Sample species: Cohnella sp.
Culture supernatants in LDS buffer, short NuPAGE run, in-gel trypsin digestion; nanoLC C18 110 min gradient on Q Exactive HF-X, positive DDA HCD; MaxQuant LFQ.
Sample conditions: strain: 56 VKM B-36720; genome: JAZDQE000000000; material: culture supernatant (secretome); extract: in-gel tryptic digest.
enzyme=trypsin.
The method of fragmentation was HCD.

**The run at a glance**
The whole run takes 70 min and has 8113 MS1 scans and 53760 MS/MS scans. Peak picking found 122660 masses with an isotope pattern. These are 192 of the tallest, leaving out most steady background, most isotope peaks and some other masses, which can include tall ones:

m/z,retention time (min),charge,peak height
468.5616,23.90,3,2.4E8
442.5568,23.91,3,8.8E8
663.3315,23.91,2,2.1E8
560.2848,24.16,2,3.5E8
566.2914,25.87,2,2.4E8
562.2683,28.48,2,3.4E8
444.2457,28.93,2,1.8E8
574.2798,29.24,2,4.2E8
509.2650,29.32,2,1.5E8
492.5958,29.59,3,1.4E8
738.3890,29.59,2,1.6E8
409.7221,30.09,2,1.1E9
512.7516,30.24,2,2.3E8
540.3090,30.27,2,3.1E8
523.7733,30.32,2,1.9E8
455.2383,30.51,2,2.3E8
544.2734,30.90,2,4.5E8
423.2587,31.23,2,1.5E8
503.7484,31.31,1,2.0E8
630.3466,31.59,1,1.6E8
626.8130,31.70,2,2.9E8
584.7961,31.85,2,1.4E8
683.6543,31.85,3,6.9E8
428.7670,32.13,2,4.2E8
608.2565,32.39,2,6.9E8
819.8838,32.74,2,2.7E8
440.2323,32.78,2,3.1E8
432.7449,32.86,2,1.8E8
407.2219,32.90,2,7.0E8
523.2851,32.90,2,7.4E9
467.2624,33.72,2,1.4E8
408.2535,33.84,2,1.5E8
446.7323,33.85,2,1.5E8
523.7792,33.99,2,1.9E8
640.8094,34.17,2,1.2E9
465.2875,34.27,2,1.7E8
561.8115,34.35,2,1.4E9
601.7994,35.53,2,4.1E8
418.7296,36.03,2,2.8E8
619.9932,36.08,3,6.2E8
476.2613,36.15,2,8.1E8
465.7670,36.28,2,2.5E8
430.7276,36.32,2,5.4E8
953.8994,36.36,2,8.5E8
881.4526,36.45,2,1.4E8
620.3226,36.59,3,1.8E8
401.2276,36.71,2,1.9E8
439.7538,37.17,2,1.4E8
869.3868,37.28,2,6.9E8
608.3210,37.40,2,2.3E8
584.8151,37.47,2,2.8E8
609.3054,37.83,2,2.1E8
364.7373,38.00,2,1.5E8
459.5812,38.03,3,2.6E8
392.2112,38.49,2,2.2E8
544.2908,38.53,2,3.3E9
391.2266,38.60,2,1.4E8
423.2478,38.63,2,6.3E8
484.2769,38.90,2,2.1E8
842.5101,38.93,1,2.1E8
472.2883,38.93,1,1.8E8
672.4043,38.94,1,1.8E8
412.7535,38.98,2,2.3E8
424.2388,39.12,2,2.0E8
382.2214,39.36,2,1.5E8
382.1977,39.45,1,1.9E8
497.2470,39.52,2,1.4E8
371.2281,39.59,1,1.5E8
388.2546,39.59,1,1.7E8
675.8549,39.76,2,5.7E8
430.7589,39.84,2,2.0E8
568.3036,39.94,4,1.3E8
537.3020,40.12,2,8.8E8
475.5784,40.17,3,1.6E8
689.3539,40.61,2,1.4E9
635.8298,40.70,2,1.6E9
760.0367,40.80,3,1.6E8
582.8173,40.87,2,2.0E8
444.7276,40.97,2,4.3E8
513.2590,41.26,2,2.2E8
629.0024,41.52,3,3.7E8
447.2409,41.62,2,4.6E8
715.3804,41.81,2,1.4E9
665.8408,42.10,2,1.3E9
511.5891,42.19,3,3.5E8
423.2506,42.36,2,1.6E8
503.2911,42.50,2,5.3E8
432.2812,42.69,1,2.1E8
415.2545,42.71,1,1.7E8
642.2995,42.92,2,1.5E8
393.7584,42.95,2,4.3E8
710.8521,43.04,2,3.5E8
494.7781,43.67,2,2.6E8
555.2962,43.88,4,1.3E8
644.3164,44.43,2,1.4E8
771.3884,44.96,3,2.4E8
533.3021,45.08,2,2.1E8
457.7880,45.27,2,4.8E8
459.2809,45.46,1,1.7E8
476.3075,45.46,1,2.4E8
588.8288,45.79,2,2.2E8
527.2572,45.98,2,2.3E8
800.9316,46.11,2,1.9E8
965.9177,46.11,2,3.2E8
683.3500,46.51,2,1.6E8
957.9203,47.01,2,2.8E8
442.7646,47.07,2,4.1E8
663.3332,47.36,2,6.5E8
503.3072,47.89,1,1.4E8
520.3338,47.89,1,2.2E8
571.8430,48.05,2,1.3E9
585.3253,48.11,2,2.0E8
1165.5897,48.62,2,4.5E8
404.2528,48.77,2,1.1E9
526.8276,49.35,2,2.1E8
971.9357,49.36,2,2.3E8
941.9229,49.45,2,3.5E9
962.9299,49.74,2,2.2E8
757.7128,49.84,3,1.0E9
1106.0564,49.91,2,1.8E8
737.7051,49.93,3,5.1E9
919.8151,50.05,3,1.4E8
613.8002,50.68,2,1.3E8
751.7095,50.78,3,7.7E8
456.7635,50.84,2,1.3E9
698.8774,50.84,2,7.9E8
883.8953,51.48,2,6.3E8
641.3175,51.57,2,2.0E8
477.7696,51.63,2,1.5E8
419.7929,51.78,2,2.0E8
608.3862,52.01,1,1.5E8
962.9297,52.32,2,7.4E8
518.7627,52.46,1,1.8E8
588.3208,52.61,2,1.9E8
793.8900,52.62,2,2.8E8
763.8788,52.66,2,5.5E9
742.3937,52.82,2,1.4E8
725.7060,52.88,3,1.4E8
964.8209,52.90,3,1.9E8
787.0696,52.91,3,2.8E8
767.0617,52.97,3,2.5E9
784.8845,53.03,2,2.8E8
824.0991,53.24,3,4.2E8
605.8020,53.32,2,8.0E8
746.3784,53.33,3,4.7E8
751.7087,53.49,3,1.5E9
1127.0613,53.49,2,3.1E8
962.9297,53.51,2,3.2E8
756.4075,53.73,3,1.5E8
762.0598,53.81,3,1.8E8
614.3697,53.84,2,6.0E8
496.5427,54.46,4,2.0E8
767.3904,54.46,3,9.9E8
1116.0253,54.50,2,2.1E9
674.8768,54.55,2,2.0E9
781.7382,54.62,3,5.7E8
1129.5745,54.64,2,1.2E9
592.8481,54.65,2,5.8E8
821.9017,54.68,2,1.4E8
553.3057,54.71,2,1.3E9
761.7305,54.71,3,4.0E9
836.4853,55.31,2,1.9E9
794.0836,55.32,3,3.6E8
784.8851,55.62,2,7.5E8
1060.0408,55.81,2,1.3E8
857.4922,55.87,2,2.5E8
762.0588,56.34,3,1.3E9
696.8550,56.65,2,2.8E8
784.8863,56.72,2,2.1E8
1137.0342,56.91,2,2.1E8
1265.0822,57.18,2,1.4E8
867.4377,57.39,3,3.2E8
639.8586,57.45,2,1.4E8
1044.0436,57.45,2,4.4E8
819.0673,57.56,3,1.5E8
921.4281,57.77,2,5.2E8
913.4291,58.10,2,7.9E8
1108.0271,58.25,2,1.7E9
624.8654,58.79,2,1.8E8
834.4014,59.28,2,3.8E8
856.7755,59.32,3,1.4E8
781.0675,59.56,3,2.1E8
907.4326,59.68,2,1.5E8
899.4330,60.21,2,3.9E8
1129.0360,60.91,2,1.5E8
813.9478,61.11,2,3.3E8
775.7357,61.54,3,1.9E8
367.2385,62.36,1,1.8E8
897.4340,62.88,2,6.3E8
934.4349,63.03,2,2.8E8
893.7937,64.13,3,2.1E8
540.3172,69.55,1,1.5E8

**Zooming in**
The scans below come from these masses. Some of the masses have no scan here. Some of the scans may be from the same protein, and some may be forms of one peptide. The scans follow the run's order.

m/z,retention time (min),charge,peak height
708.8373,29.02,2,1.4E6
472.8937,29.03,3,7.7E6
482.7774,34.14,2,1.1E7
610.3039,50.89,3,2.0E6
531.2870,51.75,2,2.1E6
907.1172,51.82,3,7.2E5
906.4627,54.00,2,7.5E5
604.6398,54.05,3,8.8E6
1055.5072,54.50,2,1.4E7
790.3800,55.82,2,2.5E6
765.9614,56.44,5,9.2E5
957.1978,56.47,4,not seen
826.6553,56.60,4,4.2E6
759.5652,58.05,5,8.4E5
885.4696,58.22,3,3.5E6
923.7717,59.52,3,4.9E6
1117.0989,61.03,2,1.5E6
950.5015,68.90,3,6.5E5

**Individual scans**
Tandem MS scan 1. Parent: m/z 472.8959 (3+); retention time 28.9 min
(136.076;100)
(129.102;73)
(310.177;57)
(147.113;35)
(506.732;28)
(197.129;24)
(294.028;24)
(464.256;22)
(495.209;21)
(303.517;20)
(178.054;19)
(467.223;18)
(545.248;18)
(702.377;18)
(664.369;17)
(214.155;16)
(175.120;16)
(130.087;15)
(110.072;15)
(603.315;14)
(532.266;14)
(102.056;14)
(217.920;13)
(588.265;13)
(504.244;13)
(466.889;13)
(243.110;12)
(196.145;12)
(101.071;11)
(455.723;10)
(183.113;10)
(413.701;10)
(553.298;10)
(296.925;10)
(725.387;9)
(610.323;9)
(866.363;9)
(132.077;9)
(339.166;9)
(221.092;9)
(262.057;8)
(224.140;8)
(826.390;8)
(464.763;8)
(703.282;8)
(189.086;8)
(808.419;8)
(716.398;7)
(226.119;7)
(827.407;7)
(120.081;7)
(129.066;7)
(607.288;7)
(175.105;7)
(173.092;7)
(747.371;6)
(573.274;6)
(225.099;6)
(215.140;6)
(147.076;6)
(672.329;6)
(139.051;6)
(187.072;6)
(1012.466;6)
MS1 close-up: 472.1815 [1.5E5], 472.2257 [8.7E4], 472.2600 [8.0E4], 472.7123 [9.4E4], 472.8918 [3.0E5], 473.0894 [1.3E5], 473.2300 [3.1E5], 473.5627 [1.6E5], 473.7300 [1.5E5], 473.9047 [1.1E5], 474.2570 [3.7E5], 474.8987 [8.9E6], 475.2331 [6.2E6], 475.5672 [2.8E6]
Ranking:
#1 QLYGESEGKDYK	confident, 99%
Identified fragments:
- y1, 147.11
- y2, 310.18
- y4, 553.30
- y5, 610.32
- y7, 826.39
- y7 2+, 413.70
- y9, 1012.47
- y9 2+, 506.73
- y10 2+, 588.27
- y1-H2O, 129.10
- y1-NH3, 130.09
- y2-NH3 2+, 147.08
- b2-H2O, 224.14
- b5-H2O, 573.27
- b10-H2O 2+, 545.25
- a1, 101.07
- a2, 214.16
- precursor-H2O 3+, 466.89
- precursor-NH3 3+, 467.22
- int. GE, 187.07
- int. YG, 221.09
- immonium E, 102.06
- immonium Y, 136.08

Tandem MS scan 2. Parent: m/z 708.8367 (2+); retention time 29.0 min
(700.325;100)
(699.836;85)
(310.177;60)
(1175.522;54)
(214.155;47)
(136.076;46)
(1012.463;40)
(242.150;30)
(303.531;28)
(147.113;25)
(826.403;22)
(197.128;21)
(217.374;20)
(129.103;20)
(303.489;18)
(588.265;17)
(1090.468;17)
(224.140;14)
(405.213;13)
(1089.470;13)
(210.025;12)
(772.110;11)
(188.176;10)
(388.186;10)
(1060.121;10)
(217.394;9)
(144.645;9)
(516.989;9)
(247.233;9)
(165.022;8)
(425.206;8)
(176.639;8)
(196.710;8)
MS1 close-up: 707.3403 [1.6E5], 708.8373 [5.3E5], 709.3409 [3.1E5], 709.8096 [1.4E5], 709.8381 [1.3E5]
Same neutral mass as scan 1, at another charge and at about the same time. Recurring here: that scan's y1, y2, y7, y9 and y10 2+.
Ranking:
#1 QLYGESEGKDYK	confident, 99%
Identified fragments:
- y1, 147.11
- y2, 310.18
- y3, 425.21
- y7, 826.40
- y9, 1012.46
- y10, 1175.52
- y10 2+, 588.27
- b2, 242.15
- b3, 405.21
- y1-H2O, 129.10
- b2-H2O, 224.14
- b3-NH3, 388.19
- b10-H2O, 1089.47
- b10-NH3, 1090.47
- a2, 214.16
- precursor-H2O 2+, 699.84
- precursor-NH3 2+, 700.33
- immonium Y, 136.08

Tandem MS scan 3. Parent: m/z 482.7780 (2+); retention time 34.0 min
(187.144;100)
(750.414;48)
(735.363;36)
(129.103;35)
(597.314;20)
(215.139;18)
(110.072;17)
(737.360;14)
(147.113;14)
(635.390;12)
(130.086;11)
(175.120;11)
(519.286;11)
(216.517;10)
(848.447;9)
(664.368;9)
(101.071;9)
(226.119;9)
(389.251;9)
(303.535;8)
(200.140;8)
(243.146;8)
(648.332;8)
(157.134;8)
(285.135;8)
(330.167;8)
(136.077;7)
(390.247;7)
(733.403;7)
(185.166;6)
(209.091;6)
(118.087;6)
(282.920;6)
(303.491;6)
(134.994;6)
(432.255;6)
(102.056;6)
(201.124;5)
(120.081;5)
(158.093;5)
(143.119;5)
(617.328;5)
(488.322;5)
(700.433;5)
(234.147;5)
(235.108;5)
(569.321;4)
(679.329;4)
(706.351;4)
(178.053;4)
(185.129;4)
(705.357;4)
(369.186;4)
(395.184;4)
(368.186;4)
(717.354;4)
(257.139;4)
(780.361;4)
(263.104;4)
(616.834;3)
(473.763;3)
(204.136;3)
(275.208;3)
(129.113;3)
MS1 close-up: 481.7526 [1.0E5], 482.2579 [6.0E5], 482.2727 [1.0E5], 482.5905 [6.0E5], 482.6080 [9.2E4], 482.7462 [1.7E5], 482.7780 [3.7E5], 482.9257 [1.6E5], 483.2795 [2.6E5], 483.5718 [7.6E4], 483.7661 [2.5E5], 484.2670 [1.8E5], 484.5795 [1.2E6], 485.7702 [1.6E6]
Ranking:
#1 TLDFVNKK	confident, 99%
Identified fragments:
- y1, 147.11
- y2, 275.21
- y3, 389.25
- y4, 488.32
- y5, 635.39
- y6, 750.41
- y7 2+, 432.26
- b2, 215.14
- b3, 330.17
- y1-H2O, 129.10
- y1-NH3, 130.09
- a2, 187.14
- immonium F, 120.08

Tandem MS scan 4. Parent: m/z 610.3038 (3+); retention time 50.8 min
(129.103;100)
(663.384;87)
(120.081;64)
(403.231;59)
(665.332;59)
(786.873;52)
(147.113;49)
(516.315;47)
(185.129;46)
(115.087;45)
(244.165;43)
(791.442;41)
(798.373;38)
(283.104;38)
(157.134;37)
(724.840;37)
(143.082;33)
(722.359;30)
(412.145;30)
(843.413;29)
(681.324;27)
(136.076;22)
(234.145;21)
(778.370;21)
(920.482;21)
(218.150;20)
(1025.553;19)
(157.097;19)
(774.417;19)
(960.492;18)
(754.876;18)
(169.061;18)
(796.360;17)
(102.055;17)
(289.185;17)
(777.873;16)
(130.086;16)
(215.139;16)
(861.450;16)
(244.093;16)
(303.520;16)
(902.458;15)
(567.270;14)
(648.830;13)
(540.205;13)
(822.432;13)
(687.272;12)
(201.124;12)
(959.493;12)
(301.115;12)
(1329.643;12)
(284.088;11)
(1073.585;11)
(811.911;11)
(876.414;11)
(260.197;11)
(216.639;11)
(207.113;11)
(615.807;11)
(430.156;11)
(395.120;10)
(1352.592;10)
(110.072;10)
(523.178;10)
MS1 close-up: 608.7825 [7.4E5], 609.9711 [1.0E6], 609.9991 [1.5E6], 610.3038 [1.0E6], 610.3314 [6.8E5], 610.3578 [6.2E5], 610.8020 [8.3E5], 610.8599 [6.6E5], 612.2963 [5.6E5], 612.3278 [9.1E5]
Ranking:
#1 AAIEM(ox)LSHSFYNTLSK at M+1	fairly confident, 90%
Identified fragments:
- y1, 147.11
- y2, 234.15
- y8, 959.49
- y11 2+, 648.83
- y12 2+, 722.36
- y13 2+, 786.87
- y14 2+, 843.41
- b2, 143.08
- y1-H2O, 129.10
- y1-NH3, 130.09
- y13-CH4SO 2+, 754.88
- y13-H2O 2+, 777.87
- y13-NH3 2+, 778.37
- a2, 115.09
- immonium E, 102.06
- immonium H, 110.07
- immonium F, 120.08
- immonium Y, 136.08
- y8 13C, 960.49

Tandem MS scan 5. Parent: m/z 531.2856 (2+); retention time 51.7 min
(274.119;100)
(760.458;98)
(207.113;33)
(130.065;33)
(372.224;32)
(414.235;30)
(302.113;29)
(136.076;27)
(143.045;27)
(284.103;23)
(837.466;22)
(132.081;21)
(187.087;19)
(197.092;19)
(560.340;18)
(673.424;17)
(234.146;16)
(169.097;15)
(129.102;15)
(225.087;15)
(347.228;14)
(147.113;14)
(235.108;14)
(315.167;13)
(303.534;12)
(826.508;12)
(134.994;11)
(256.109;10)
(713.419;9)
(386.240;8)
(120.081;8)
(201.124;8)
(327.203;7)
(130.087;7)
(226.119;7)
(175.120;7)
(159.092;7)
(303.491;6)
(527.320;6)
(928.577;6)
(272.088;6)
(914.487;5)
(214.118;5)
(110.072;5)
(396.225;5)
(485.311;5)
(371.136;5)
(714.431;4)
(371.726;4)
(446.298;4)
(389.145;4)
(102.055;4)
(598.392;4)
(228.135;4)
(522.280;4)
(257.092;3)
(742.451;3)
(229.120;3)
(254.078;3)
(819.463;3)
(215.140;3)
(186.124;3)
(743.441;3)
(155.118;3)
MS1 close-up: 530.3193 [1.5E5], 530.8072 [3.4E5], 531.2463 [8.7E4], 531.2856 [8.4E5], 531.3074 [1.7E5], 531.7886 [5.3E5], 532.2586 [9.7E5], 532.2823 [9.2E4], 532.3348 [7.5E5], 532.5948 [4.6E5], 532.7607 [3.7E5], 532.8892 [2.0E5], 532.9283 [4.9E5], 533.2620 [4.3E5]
Ranking:
#1 DWSINVISK	confident, 99%
Identified fragments:
- y1, 147.11
- y2, 234.15
- y3, 347.23
- y4, 446.30
- y5, 560.34
- y6, 673.42
- y7, 760.46
- b2, 302.11
- b3, 389.15
- y1-H2O, 129.10
- y1-NH3, 130.09
- y4-NH3 2+, 215.14
- y7-H2O, 742.45
- y7-H2O 2+, 371.73
- b2-H2O, 284.10
- b3-H2O, 371.14
- a2, 274.12
- precursor-H2O 2+, 522.28
- int. NV-CO, 186.12
- int. SI, 201.12
- int. NV, 214.12
- int. IN, 228.14
- int. SIN, 315.17
- int. INV, 327.20
- int. SINV, 414.24
- immonium W, 159.09
Further peaks fit a co-eluting peptide: AYLDLLPQK (2+, m/z 530.81): b2 235.11, y3 372.22, y4 485.31, y5 598.39, y6 713.42, y7 826.51

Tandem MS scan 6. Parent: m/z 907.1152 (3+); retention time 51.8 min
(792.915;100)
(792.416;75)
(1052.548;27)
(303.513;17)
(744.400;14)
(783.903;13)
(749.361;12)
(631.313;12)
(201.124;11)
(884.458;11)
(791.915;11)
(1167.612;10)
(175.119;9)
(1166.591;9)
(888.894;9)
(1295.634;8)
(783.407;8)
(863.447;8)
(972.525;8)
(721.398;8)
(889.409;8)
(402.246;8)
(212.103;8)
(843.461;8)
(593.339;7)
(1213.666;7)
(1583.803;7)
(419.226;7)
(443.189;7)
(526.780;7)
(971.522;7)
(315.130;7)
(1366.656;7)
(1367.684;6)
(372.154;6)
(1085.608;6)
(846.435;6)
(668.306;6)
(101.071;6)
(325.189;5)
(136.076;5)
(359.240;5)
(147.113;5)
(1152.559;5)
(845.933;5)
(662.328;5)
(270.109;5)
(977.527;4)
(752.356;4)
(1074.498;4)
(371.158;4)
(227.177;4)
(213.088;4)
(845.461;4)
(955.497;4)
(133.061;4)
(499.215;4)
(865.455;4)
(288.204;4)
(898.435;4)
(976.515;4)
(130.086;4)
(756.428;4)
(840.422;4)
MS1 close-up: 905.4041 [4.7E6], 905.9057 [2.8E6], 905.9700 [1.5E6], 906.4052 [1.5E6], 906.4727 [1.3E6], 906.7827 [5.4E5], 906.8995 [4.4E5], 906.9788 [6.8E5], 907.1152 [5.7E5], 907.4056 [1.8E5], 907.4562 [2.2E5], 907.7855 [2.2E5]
Ranking:
#1 GAQDAATALNNPNLAENPAYQYAAIR at M+2	tentative, 50%
#2 GAQDAATALN(deam)NPNLAENPAYQYAAIR at M+1	doubtful, 25%
#3 GAQDAATALNN(deam)PNLAENPAYQYAAIR at M+1	doubtful, 15%
#4 GAQDAATALNNPN(deam)LAENPAYQYAAIR at M+1	doubtful, 5%
Deamidation and a 13C precursor both add about 1 Da.
Identified fragments, taking the likeliest candidate:
- y1, 175.12
- y2, 288.20
- y3, 359.24
- y5, 593.34
- y6, 721.40
- y7, 884.46
- y8, 955.50
- y9, 1052.55
- y9 2+, 526.78
- y10, 1166.59
- y11, 1295.63
- y12, 1366.66
- y15 2+, 845.93
- b4, 372.15
- b5, 443.19
- b8-H2O, 668.31
- a2, 101.07
- int. AQD, 315.13
- int. PNL, 325.19
- int. YAAI, 419.23
- immonium Y, 136.08
- y15 2+ 13C, 846.44

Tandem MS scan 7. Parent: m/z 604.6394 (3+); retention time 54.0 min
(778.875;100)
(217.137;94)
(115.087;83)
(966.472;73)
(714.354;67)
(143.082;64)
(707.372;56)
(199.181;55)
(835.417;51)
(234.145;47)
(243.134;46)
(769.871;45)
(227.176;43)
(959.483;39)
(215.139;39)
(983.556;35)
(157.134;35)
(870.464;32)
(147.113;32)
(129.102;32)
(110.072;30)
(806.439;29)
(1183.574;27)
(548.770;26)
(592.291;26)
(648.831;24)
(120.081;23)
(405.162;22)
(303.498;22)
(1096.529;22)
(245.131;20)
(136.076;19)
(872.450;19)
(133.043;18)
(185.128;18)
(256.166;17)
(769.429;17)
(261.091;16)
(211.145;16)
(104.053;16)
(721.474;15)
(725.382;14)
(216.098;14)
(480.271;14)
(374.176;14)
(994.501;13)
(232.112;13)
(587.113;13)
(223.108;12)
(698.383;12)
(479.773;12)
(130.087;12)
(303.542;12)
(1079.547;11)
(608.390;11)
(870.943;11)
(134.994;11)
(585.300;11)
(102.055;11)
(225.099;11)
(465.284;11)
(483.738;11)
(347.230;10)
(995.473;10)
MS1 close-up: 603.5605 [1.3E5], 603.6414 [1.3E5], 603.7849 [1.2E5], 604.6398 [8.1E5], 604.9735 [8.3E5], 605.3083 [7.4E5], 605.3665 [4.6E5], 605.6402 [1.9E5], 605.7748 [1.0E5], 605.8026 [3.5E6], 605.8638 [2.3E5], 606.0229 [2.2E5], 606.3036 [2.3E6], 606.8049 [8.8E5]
Ranking:
#1 AAIEMLSHSFYNTLSK	confident, 99%
Identified fragments:
- y1, 147.11
- y2, 234.15
- y3, 347.23
- y6, 725.38
- y7, 872.45
- y8, 959.48
- y9 2+, 548.77
- y10, 1183.57
- y10 2+, 592.29
- y11 2+, 648.83
- y12 2+, 714.35
- y13 2+, 778.88
- y14 2+, 835.42
- y15 2+, 870.94
- b2, 143.08
- b3, 256.17
- y1-H2O, 129.10
- y1-NH3, 130.09
- y6-H2O, 707.37
- y13-H2O 2+, 769.87
- a2, 115.09
- int. AI-CO, 157.13
- int. AI, 185.13
- int. TL, 215.14
- int. NT, 216.10
- int. ML-CO, 217.14
- int. SH, 225.10
- int. IE, 243.13
- int. ML, 245.13
- int. EM, 261.09
- int. IEM, 374.18
- immonium E, 102.06
- immonium M, 104.05
- immonium H, 110.07
- immonium F, 120.08
- immonium Y, 136.08

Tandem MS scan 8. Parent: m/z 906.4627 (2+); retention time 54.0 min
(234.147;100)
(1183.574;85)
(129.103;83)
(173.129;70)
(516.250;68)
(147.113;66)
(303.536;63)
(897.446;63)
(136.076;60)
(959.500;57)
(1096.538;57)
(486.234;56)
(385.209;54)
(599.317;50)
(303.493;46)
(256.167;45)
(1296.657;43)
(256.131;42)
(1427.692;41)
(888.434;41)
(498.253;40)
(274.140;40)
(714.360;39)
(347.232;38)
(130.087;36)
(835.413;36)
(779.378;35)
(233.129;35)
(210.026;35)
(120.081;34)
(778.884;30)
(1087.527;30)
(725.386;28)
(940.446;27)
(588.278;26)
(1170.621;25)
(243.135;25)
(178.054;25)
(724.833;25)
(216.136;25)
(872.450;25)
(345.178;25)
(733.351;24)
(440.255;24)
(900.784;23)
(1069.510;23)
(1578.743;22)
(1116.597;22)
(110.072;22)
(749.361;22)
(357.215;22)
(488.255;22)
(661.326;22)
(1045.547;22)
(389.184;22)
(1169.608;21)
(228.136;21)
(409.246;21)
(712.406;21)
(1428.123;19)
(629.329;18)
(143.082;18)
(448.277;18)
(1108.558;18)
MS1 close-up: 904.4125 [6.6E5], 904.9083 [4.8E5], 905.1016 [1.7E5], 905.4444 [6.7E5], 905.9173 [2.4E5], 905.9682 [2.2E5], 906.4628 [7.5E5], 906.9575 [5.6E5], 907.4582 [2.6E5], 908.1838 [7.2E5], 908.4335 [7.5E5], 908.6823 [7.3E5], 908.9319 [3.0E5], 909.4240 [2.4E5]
Same neutral mass as scan 7, in a different charge state and at about the same time. Shared peaks include scan 7's y3, y6, y7, y8, y10, y12 2+, y13 2+ and y14 2+.
Ranking:
#1 AAIEMLSHSFYNTLSK	fairly confident, 90%
Identified fragments:
- y1, 147.11
- y2, 234.15
- y3, 347.23
- y4, 448.28
- y6, 725.39
- y7, 872.45
- y8, 959.50
- y9, 1096.54
- y10, 1183.57
- y11, 1296.66
- y12, 1427.69
- y12 2+, 714.36
- y13 2+, 778.88
- y14 2+, 835.41
- b2, 143.08
- b3, 256.17
- b4, 385.21
- b5, 516.25
- b6, 629.33
- b9, 940.45
- b10, 1087.53
- b13 2+, 733.35
- b14, 1578.74
- y1-H2O, 129.10
- y1-NH3, 130.09
- y2-H2O, 216.14
- b10-H2O, 1069.51
- b13-NH3 2+, 724.83
- a4, 357.22
- a5, 488.26
- precursor-H2O 2+, 897.45
- int. IE, 243.14
- immonium H, 110.07
- immonium F, 120.08
- immonium Y, 136.08

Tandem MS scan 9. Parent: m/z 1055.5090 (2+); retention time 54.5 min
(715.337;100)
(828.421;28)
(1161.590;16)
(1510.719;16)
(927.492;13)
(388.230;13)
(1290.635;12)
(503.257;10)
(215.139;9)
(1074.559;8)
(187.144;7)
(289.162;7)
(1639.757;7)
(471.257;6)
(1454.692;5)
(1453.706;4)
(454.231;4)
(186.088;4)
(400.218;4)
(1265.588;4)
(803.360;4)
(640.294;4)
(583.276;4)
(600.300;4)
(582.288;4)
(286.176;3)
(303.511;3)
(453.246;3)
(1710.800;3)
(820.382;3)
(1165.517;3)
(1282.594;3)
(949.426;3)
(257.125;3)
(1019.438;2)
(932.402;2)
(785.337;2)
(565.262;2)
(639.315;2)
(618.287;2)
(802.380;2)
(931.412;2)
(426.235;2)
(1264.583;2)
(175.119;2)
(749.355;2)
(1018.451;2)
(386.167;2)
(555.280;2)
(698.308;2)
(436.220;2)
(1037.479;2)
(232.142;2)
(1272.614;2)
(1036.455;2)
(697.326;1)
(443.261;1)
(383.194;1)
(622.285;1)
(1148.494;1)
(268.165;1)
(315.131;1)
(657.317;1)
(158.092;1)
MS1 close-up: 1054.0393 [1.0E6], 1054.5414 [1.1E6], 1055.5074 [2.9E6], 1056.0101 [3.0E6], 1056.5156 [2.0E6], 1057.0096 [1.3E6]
Ranking:
#1 TLANAEGYESFVIPDDVGGR	confident, 99%
Identified fragments:
- y1, 175.12
- y2, 232.14
- y3, 289.16
- y4, 388.23
- y5, 503.26
- y6, 618.29
- y7, 715.34
- y8, 828.42
- y9, 927.49
- y10, 1074.56
- y11, 1161.59
- y12, 1290.64
- y13, 1453.71
- y14, 1510.72
- y15, 1639.76
- y16, 1710.80
- b2, 215.14
- b3, 286.18
- b4, 400.22
- b5, 471.26
- b6, 600.30
- b7, 657.32
- b8, 820.38
- b9, 949.43
- b10, 1036.46
- b12, 1282.59
- y1-NH3, 158.09
- y7-H2O, 697.33
- y7-NH3, 698.31
- y12-H2O, 1272.61
- b3-H2O, 268.17
- b4-NH3, 383.19
- b5-H2O, 453.25
- b5-NH3, 454.23
- b6-H2O, 582.29
- b6-NH3, 583.28
- b7-H2O, 639.32
- b7-NH3, 640.29
- b8-H2O, 802.38
- b8-NH3, 803.36
- b9-H2O, 931.41
- b9-NH3, 932.40
- b10-H2O, 1018.45
- b10-NH3, 1019.44
- b11-H2O, 1165.52
- b12-H2O, 1264.58
- a2, 187.14
- a5, 443.26
- int. AN, 186.09
- int. ANA, 257.13
- int. NAE, 315.13
- int. ANAE, 386.17

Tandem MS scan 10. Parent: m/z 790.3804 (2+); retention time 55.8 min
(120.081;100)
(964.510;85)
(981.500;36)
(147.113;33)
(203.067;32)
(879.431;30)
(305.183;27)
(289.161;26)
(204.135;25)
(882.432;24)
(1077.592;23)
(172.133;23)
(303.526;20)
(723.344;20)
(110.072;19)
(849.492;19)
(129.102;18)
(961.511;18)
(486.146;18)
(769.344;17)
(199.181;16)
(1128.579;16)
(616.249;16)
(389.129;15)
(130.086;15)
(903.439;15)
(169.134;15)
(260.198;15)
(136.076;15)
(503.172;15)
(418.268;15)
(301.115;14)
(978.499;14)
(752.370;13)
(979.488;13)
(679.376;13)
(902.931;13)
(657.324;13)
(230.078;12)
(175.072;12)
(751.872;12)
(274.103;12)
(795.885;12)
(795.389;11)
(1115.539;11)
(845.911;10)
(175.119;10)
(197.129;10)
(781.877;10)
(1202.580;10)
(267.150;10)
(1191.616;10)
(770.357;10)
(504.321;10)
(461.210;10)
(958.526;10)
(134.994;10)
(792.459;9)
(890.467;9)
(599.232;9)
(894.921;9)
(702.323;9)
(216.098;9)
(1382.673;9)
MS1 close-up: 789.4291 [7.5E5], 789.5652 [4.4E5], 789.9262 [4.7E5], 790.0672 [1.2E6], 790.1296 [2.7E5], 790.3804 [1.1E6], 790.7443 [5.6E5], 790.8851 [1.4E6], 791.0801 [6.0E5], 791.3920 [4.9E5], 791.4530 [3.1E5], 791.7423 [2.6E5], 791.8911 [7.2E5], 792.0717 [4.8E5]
Ranking:
#1 SDADNLDGLNFLTGK	confident, 99%
Identified fragments:
- y1, 147.11
- y2, 204.14
- y3, 305.18
- y4, 418.27
- y6, 679.38
- y7, 792.46
- y8, 849.49
- y9, 964.51
- y10, 1077.59
- b2, 203.07
- b3, 274.10
- b4, 389.13
- b5, 503.17
- b6, 616.25
- y1-H2O, 129.10
- y1-NH3, 130.09
- b5-NH3, 486.15
- b6-NH3, 599.23
- a2, 175.07
- precursor-NH3 2+, 781.88
- int. DN, 230.08
- int. ADN, 301.12
- immonium F, 120.08

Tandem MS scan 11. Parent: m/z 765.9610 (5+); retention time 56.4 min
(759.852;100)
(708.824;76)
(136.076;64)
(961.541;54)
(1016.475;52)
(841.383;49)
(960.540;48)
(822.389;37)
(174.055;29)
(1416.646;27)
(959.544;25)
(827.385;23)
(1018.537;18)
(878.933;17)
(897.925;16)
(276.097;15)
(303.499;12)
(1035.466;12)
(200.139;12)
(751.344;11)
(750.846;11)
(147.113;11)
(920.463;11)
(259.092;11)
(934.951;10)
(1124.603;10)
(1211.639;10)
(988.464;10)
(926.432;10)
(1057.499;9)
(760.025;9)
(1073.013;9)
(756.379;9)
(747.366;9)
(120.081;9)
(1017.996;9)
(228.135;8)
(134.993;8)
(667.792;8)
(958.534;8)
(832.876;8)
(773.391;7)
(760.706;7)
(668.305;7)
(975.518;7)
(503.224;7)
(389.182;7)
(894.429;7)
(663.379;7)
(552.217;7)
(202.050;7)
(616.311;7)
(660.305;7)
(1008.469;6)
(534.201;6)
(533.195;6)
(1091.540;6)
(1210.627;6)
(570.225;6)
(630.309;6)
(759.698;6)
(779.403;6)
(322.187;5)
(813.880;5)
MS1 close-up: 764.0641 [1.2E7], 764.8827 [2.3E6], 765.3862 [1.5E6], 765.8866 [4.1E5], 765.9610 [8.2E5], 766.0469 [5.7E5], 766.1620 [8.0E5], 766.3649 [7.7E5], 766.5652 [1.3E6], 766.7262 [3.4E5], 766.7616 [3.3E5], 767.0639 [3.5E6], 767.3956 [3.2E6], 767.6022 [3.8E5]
Ranking:
#1 LAHEQLHNGTGTGSDYLGW(diox)INLPFDYDKEEFAR	tentative, 40%
Identified fragments:
- y6, 779.40
- y7, 894.43
- y8, 1057.50
- y10 2+, 660.31
- y11, 1416.65
- y11 2+, 708.82
- y13 2+, 822.39
- y14 2+, 878.93
- y16 2+, 1016.48
- y17 2+, 1073.01
- b3, 322.19
- b12 2+, 630.31
- b15 2+, 759.85
- b16 2+, 841.38
- b17 2+, 897.93
- b18 2+, 926.43
- b19 2+, 1035.47
- y13-NH3 2+, 813.88
- b15-H2O 2+, 750.85
- b15-NH3 2+, 751.34
- b16-NH3 2+, 832.88
- int. IN-CO, 200.14
- int. IN, 228.14
- int. EE, 259.09
- int. GW(diox), 276.10
- int. LGW(diox), 389.18
- int. GW(diox)IN, 503.22
- immonium F, 120.08
- immonium Y, 136.08

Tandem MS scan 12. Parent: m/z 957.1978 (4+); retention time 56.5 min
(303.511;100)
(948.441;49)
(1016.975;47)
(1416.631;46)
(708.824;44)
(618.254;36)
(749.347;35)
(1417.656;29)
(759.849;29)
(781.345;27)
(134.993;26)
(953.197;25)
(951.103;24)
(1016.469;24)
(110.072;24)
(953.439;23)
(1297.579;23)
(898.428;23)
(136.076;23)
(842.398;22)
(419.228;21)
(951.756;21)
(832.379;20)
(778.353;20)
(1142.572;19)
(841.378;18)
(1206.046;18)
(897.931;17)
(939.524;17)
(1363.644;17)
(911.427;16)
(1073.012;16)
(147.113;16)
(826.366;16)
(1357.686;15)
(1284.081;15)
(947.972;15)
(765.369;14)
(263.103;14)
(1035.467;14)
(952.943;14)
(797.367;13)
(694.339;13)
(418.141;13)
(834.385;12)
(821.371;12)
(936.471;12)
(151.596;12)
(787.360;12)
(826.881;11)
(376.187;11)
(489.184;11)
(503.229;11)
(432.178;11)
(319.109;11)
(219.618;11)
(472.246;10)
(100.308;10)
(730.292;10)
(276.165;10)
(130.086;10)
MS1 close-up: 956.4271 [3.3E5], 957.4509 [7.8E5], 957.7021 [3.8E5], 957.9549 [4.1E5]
Ranking:
#1 LAHEQLHNGTGTGSDYLGW(diox)INLPFDYDKEEFAR	tentative, 40%
Identified fragments:
- y11, 1416.63
- y11 2+, 708.82
- y12 2+, 765.37
- y16 2+, 1016.47
- y17 2+, 1073.01
- y21 2+, 1284.08
- b8 2+, 472.25
- b15 2+, 759.85
- b16 2+, 841.38
- b17 2+, 897.93
- b19 2+, 1035.47
- b16-H2O 2+, 832.38
- precursor-NH3 4+, 952.94
- immonium H, 110.07
- immonium Y, 136.08
- b17 2+ 13C, 898.43
- precursor-NH3 4+ 13C, 953.20
- precursor-NH3 4+ 13C2, 953.44
- y16 2+ 13C, 1016.98

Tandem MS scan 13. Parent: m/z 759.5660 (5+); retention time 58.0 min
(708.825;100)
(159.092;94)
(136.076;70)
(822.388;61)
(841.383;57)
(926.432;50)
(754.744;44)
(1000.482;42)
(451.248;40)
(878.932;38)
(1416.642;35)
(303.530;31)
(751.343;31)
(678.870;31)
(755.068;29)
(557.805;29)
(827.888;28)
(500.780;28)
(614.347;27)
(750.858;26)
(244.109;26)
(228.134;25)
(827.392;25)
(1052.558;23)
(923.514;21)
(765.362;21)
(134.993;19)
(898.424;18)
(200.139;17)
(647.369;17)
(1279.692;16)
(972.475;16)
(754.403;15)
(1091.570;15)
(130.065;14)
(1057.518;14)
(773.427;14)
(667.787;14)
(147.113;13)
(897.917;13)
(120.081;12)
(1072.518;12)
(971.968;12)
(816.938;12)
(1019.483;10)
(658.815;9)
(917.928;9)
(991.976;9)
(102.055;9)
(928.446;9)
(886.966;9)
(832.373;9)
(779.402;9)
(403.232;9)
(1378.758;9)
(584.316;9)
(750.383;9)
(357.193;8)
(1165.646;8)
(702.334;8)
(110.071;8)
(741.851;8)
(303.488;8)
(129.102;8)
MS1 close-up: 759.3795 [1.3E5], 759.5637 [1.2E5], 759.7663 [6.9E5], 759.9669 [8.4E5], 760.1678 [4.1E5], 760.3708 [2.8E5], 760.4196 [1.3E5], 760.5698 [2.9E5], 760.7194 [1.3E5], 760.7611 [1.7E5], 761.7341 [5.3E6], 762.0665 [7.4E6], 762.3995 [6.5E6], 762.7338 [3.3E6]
Ranking:
#1 LAHEQLHNGTGTGSDYLGWINLPFDYDKEEFAR	fairly confident, 90%
Identified fragments:
- y6, 779.40
- y11, 1416.64
- y11 2+, 708.83
- y12 2+, 765.36
- y13 2+, 822.39
- y14 2+, 878.93
- y15 2+, 971.97
- y23 3+, 898.42
- y28 3+, 1072.52
- b9, 1000.48
- b13 2+, 658.82
- b14 2+, 702.33
- b16 2+, 841.38
- b17 2+, 897.92
- b18 2+, 926.43
- b19 2+, 1019.48
- y16-NH3 2+, 991.98
- b15-H2O 2+, 750.86
- b15-NH3 2+, 751.34
- b16-H2O 2+, 832.37
- b18-NH3 2+, 917.93
- int. IN-CO, 200.14
- int. IN, 228.13
- int. GW, 244.11
- int. LGW, 357.19
- immonium E, 102.06
- immonium H, 110.07
- immonium F, 120.08
- immonium Y, 136.08
- immonium W, 159.09
- y15 2+ 13C, 972.48

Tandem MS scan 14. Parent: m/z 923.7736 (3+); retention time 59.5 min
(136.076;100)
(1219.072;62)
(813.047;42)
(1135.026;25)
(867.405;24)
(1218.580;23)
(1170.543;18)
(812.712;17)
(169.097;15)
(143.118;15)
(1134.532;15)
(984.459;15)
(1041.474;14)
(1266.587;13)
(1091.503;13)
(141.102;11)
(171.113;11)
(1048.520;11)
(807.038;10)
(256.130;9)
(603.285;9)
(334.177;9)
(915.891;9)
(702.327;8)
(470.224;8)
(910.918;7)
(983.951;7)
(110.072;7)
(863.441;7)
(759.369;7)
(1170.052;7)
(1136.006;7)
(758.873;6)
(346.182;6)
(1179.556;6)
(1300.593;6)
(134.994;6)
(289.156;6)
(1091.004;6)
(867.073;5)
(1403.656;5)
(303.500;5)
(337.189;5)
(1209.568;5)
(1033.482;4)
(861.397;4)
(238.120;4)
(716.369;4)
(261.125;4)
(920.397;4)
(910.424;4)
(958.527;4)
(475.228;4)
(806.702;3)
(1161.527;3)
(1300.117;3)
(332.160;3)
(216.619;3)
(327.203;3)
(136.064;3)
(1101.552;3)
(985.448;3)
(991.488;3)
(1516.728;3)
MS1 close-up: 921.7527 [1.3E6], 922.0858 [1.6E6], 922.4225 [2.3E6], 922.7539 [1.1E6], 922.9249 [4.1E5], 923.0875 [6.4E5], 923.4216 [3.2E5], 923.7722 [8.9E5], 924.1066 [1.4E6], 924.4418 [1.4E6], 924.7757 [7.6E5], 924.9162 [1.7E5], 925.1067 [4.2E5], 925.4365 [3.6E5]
Ranking:
#1 GIYPASVDFSTDLHSMGQFIQEGNR	confident, 99%
Identified fragments:
- y3, 346.18
- y4, 475.23
- y4 2+, 238.12
- y5, 603.29
- y6, 716.37
- y7, 863.44
- y8, 991.49
- y9, 1048.52
- y10, 1179.56
- y11, 1266.59
- y12, 1403.66
- y12 2+, 702.33
- y13, 1516.73
- y13 2+, 758.87
- y16 2+, 910.42
- y17 2+, 983.95
- y18 2+, 1041.47
- y19 2+, 1091.00
- y20 2+, 1134.53
- y21 2+, 1170.05
- y22 2+, 1218.58
- y22 3+, 812.71
- y23 2+, 1300.12
- y23 3+, 867.07
- b2, 171.11
- b3, 334.18
- b16 2+, 861.40
- y10-H2O, 1161.53
- y22-H2O 2+, 1209.57
- a2, 143.12
- int. PA-CO, 141.10
- int. PA, 169.10
- int. PAS, 256.13
- int. YP, 261.13
- int. YPA, 332.16
- int. PASVD, 470.22
- immonium H, 110.07
- immonium Y, 136.08
- y13 2+ 13C, 759.37
- y22 3+ 13C, 813.05
- y17 2+ 13C, 984.46
- y19 2+ 13C, 1091.50
- y20 2+ 13C, 1135.03
- y22 2+ 13C, 1219.07

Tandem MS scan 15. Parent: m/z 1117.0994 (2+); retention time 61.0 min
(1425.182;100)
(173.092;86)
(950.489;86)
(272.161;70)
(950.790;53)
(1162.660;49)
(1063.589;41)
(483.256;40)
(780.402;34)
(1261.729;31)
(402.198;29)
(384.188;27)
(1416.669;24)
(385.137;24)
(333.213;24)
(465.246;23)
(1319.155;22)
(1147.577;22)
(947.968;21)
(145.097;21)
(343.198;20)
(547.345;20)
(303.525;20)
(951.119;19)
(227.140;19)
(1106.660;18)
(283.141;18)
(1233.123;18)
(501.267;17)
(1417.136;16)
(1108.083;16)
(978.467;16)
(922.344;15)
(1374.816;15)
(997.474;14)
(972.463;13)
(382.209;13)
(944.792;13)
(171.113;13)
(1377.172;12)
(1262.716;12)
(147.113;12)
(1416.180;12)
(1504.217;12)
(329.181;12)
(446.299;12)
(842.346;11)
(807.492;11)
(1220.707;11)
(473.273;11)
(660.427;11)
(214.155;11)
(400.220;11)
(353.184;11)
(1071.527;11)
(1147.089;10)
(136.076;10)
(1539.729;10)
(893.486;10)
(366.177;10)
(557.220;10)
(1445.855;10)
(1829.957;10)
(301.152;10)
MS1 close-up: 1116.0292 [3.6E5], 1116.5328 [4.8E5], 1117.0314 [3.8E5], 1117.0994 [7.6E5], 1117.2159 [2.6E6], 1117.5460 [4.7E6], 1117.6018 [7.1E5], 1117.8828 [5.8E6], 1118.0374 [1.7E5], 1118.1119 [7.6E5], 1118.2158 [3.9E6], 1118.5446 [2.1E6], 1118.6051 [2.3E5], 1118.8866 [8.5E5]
Ranking:
#1 QIQSDSEALVVIGIGGSYLGAR	fairly confident, 90%
Identified fragments:
- y8, 780.40
- y9, 893.49
- y11, 1063.59
- y12, 1162.66
- y13, 1261.73
- y14, 1374.82
- y15, 1445.86
- b9, 972.46
- b10, 1071.53
- b3-NH3, 353.18
- b8-NH3, 842.35
- a2, 214.16
- precursor-H2O 2+, 1108.08
- int. IQS, 329.18
- immonium Y, 136.08

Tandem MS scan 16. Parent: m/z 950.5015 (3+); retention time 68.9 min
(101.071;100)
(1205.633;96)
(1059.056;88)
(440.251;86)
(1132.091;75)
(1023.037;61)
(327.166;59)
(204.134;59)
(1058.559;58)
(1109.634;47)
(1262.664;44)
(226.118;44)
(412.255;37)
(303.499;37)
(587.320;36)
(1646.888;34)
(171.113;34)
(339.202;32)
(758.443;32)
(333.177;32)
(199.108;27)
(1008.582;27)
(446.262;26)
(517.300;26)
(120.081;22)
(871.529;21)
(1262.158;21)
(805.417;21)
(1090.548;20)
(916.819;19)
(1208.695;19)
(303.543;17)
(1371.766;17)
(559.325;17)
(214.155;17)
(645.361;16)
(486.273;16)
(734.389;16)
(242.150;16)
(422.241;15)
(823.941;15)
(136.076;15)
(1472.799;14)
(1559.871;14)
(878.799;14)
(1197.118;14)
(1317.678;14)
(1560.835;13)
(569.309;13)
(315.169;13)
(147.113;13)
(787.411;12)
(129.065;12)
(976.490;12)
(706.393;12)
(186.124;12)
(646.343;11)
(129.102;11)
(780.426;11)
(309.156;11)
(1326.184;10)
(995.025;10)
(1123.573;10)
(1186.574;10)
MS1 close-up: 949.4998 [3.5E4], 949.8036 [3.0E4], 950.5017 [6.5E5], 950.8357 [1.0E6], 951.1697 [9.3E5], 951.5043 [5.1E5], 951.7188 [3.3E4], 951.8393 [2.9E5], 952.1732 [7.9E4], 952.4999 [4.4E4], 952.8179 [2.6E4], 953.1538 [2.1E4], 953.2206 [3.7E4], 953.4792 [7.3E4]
Ranking:
#1 TPQIFFAGNNISSTYVTHLLQALEGK	confident, 99%
Identified fragments:
- y1, 147.11
- y2, 204.13
- y3, 333.18
- y4, 446.26
- y5, 517.30
- y6, 645.36
- y7, 758.44
- y8, 871.53
- y9, 1008.58
- y10, 1109.63
- y11, 1208.70
- y12, 1371.77
- y13, 1472.80
- y14 2+, 780.43
- y15, 1646.89
- y15 2+, 823.94
- y19 2+, 1023.04
- y20 2+, 1058.56
- y21 2+, 1132.09
- y22 2+, 1205.63
- y23 2+, 1262.16
- y24 2+, 1326.18
- y25 3+, 916.82
- b2, 199.11
- b3, 327.17
- b4, 440.25
- b5, 587.32
- b6, 734.39
- b7, 805.42
- b9, 976.49
- y1-H2O, 129.10
- y2-H2O, 186.12
- y3-H2O, 315.17
- y21-NH3 2+, 1123.57
- y22-NH3 2+, 1197.12
- y24-NH3 2+, 1317.68
- b3-H2O, 309.16
- b4-H2O, 422.24
- b5-H2O, 569.31
- b7-H2O, 787.41
- a2, 171.11
- a4, 412.26
- a5, 559.33
- a6, 706.39
- int. AG, 129.07
- int. QI-CO, 214.16
- int. PQ, 226.12
- int. QI, 242.15
- int. PQI, 339.20
- int. PQIF, 486.27
- immonium Q, 101.07
- immonium F, 120.08
- immonium Y, 136.08
- y20 2+ 13C, 1059.06
- y23 2+ 13C, 1262.66

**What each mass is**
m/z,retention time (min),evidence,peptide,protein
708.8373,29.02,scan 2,QLYGESEGKDYK,pgi
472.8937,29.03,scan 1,QLYGESEGKDYK,pgi
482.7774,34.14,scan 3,TLDFVNKK,pgi
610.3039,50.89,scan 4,AAIEM(ox)LSHSFYNTLSK at M+1,pgi
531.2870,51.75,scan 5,DWSINVISK,pgi
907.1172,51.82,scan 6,GAQDAATALNNPNLAENPAYQYAAIR at M+2 (uncertain),pgi
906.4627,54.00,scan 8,AAIEMLSHSFYNTLSK,pgi
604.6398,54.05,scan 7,AAIEMLSHSFYNTLSK,pgi
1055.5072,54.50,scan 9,TLANAEGYESFVIPDDVGGR,pgi
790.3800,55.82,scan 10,SDADNLDGLNFLTGK,pgi
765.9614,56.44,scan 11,LAHEQLHNGTGTGSDYLGW(diox)INLPFDYDKEEFAR (only a guess),"pgi, if the peptide is right"
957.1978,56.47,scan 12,LAHEQLHNGTGTGSDYLGW(diox)INLPFDYDKEEFAR (only a guess),"pgi, if the peptide is right"
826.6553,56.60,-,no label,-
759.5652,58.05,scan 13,LAHEQLHNGTGTGSDYLGWINLPFDYDKEEFAR,pgi
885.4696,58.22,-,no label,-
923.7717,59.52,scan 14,GIYPASVDFSTDLHSMGQFIQEGNR,pgi
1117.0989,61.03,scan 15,QIQSDSEALVVIGIGGSYLGAR,pgi
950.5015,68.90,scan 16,TPQIFFAGNNISSTYVTHLLQALEGK,pgi

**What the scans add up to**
- Scans 1, 2, 3, 4, 5, 6, 7, 8, 9, 10, 13, 14, 15 and 16: 11 peptides of Glucose-6-phosphate isomerase (pgi, A0ABT6TK46, Cohnella hashimotonis). These scans cover residues 30-62, 69-106, 111-145, 189-208, 233-258, 287-323 and 343-365 of its 449 residues. Scans 11 and 12 may belong here too.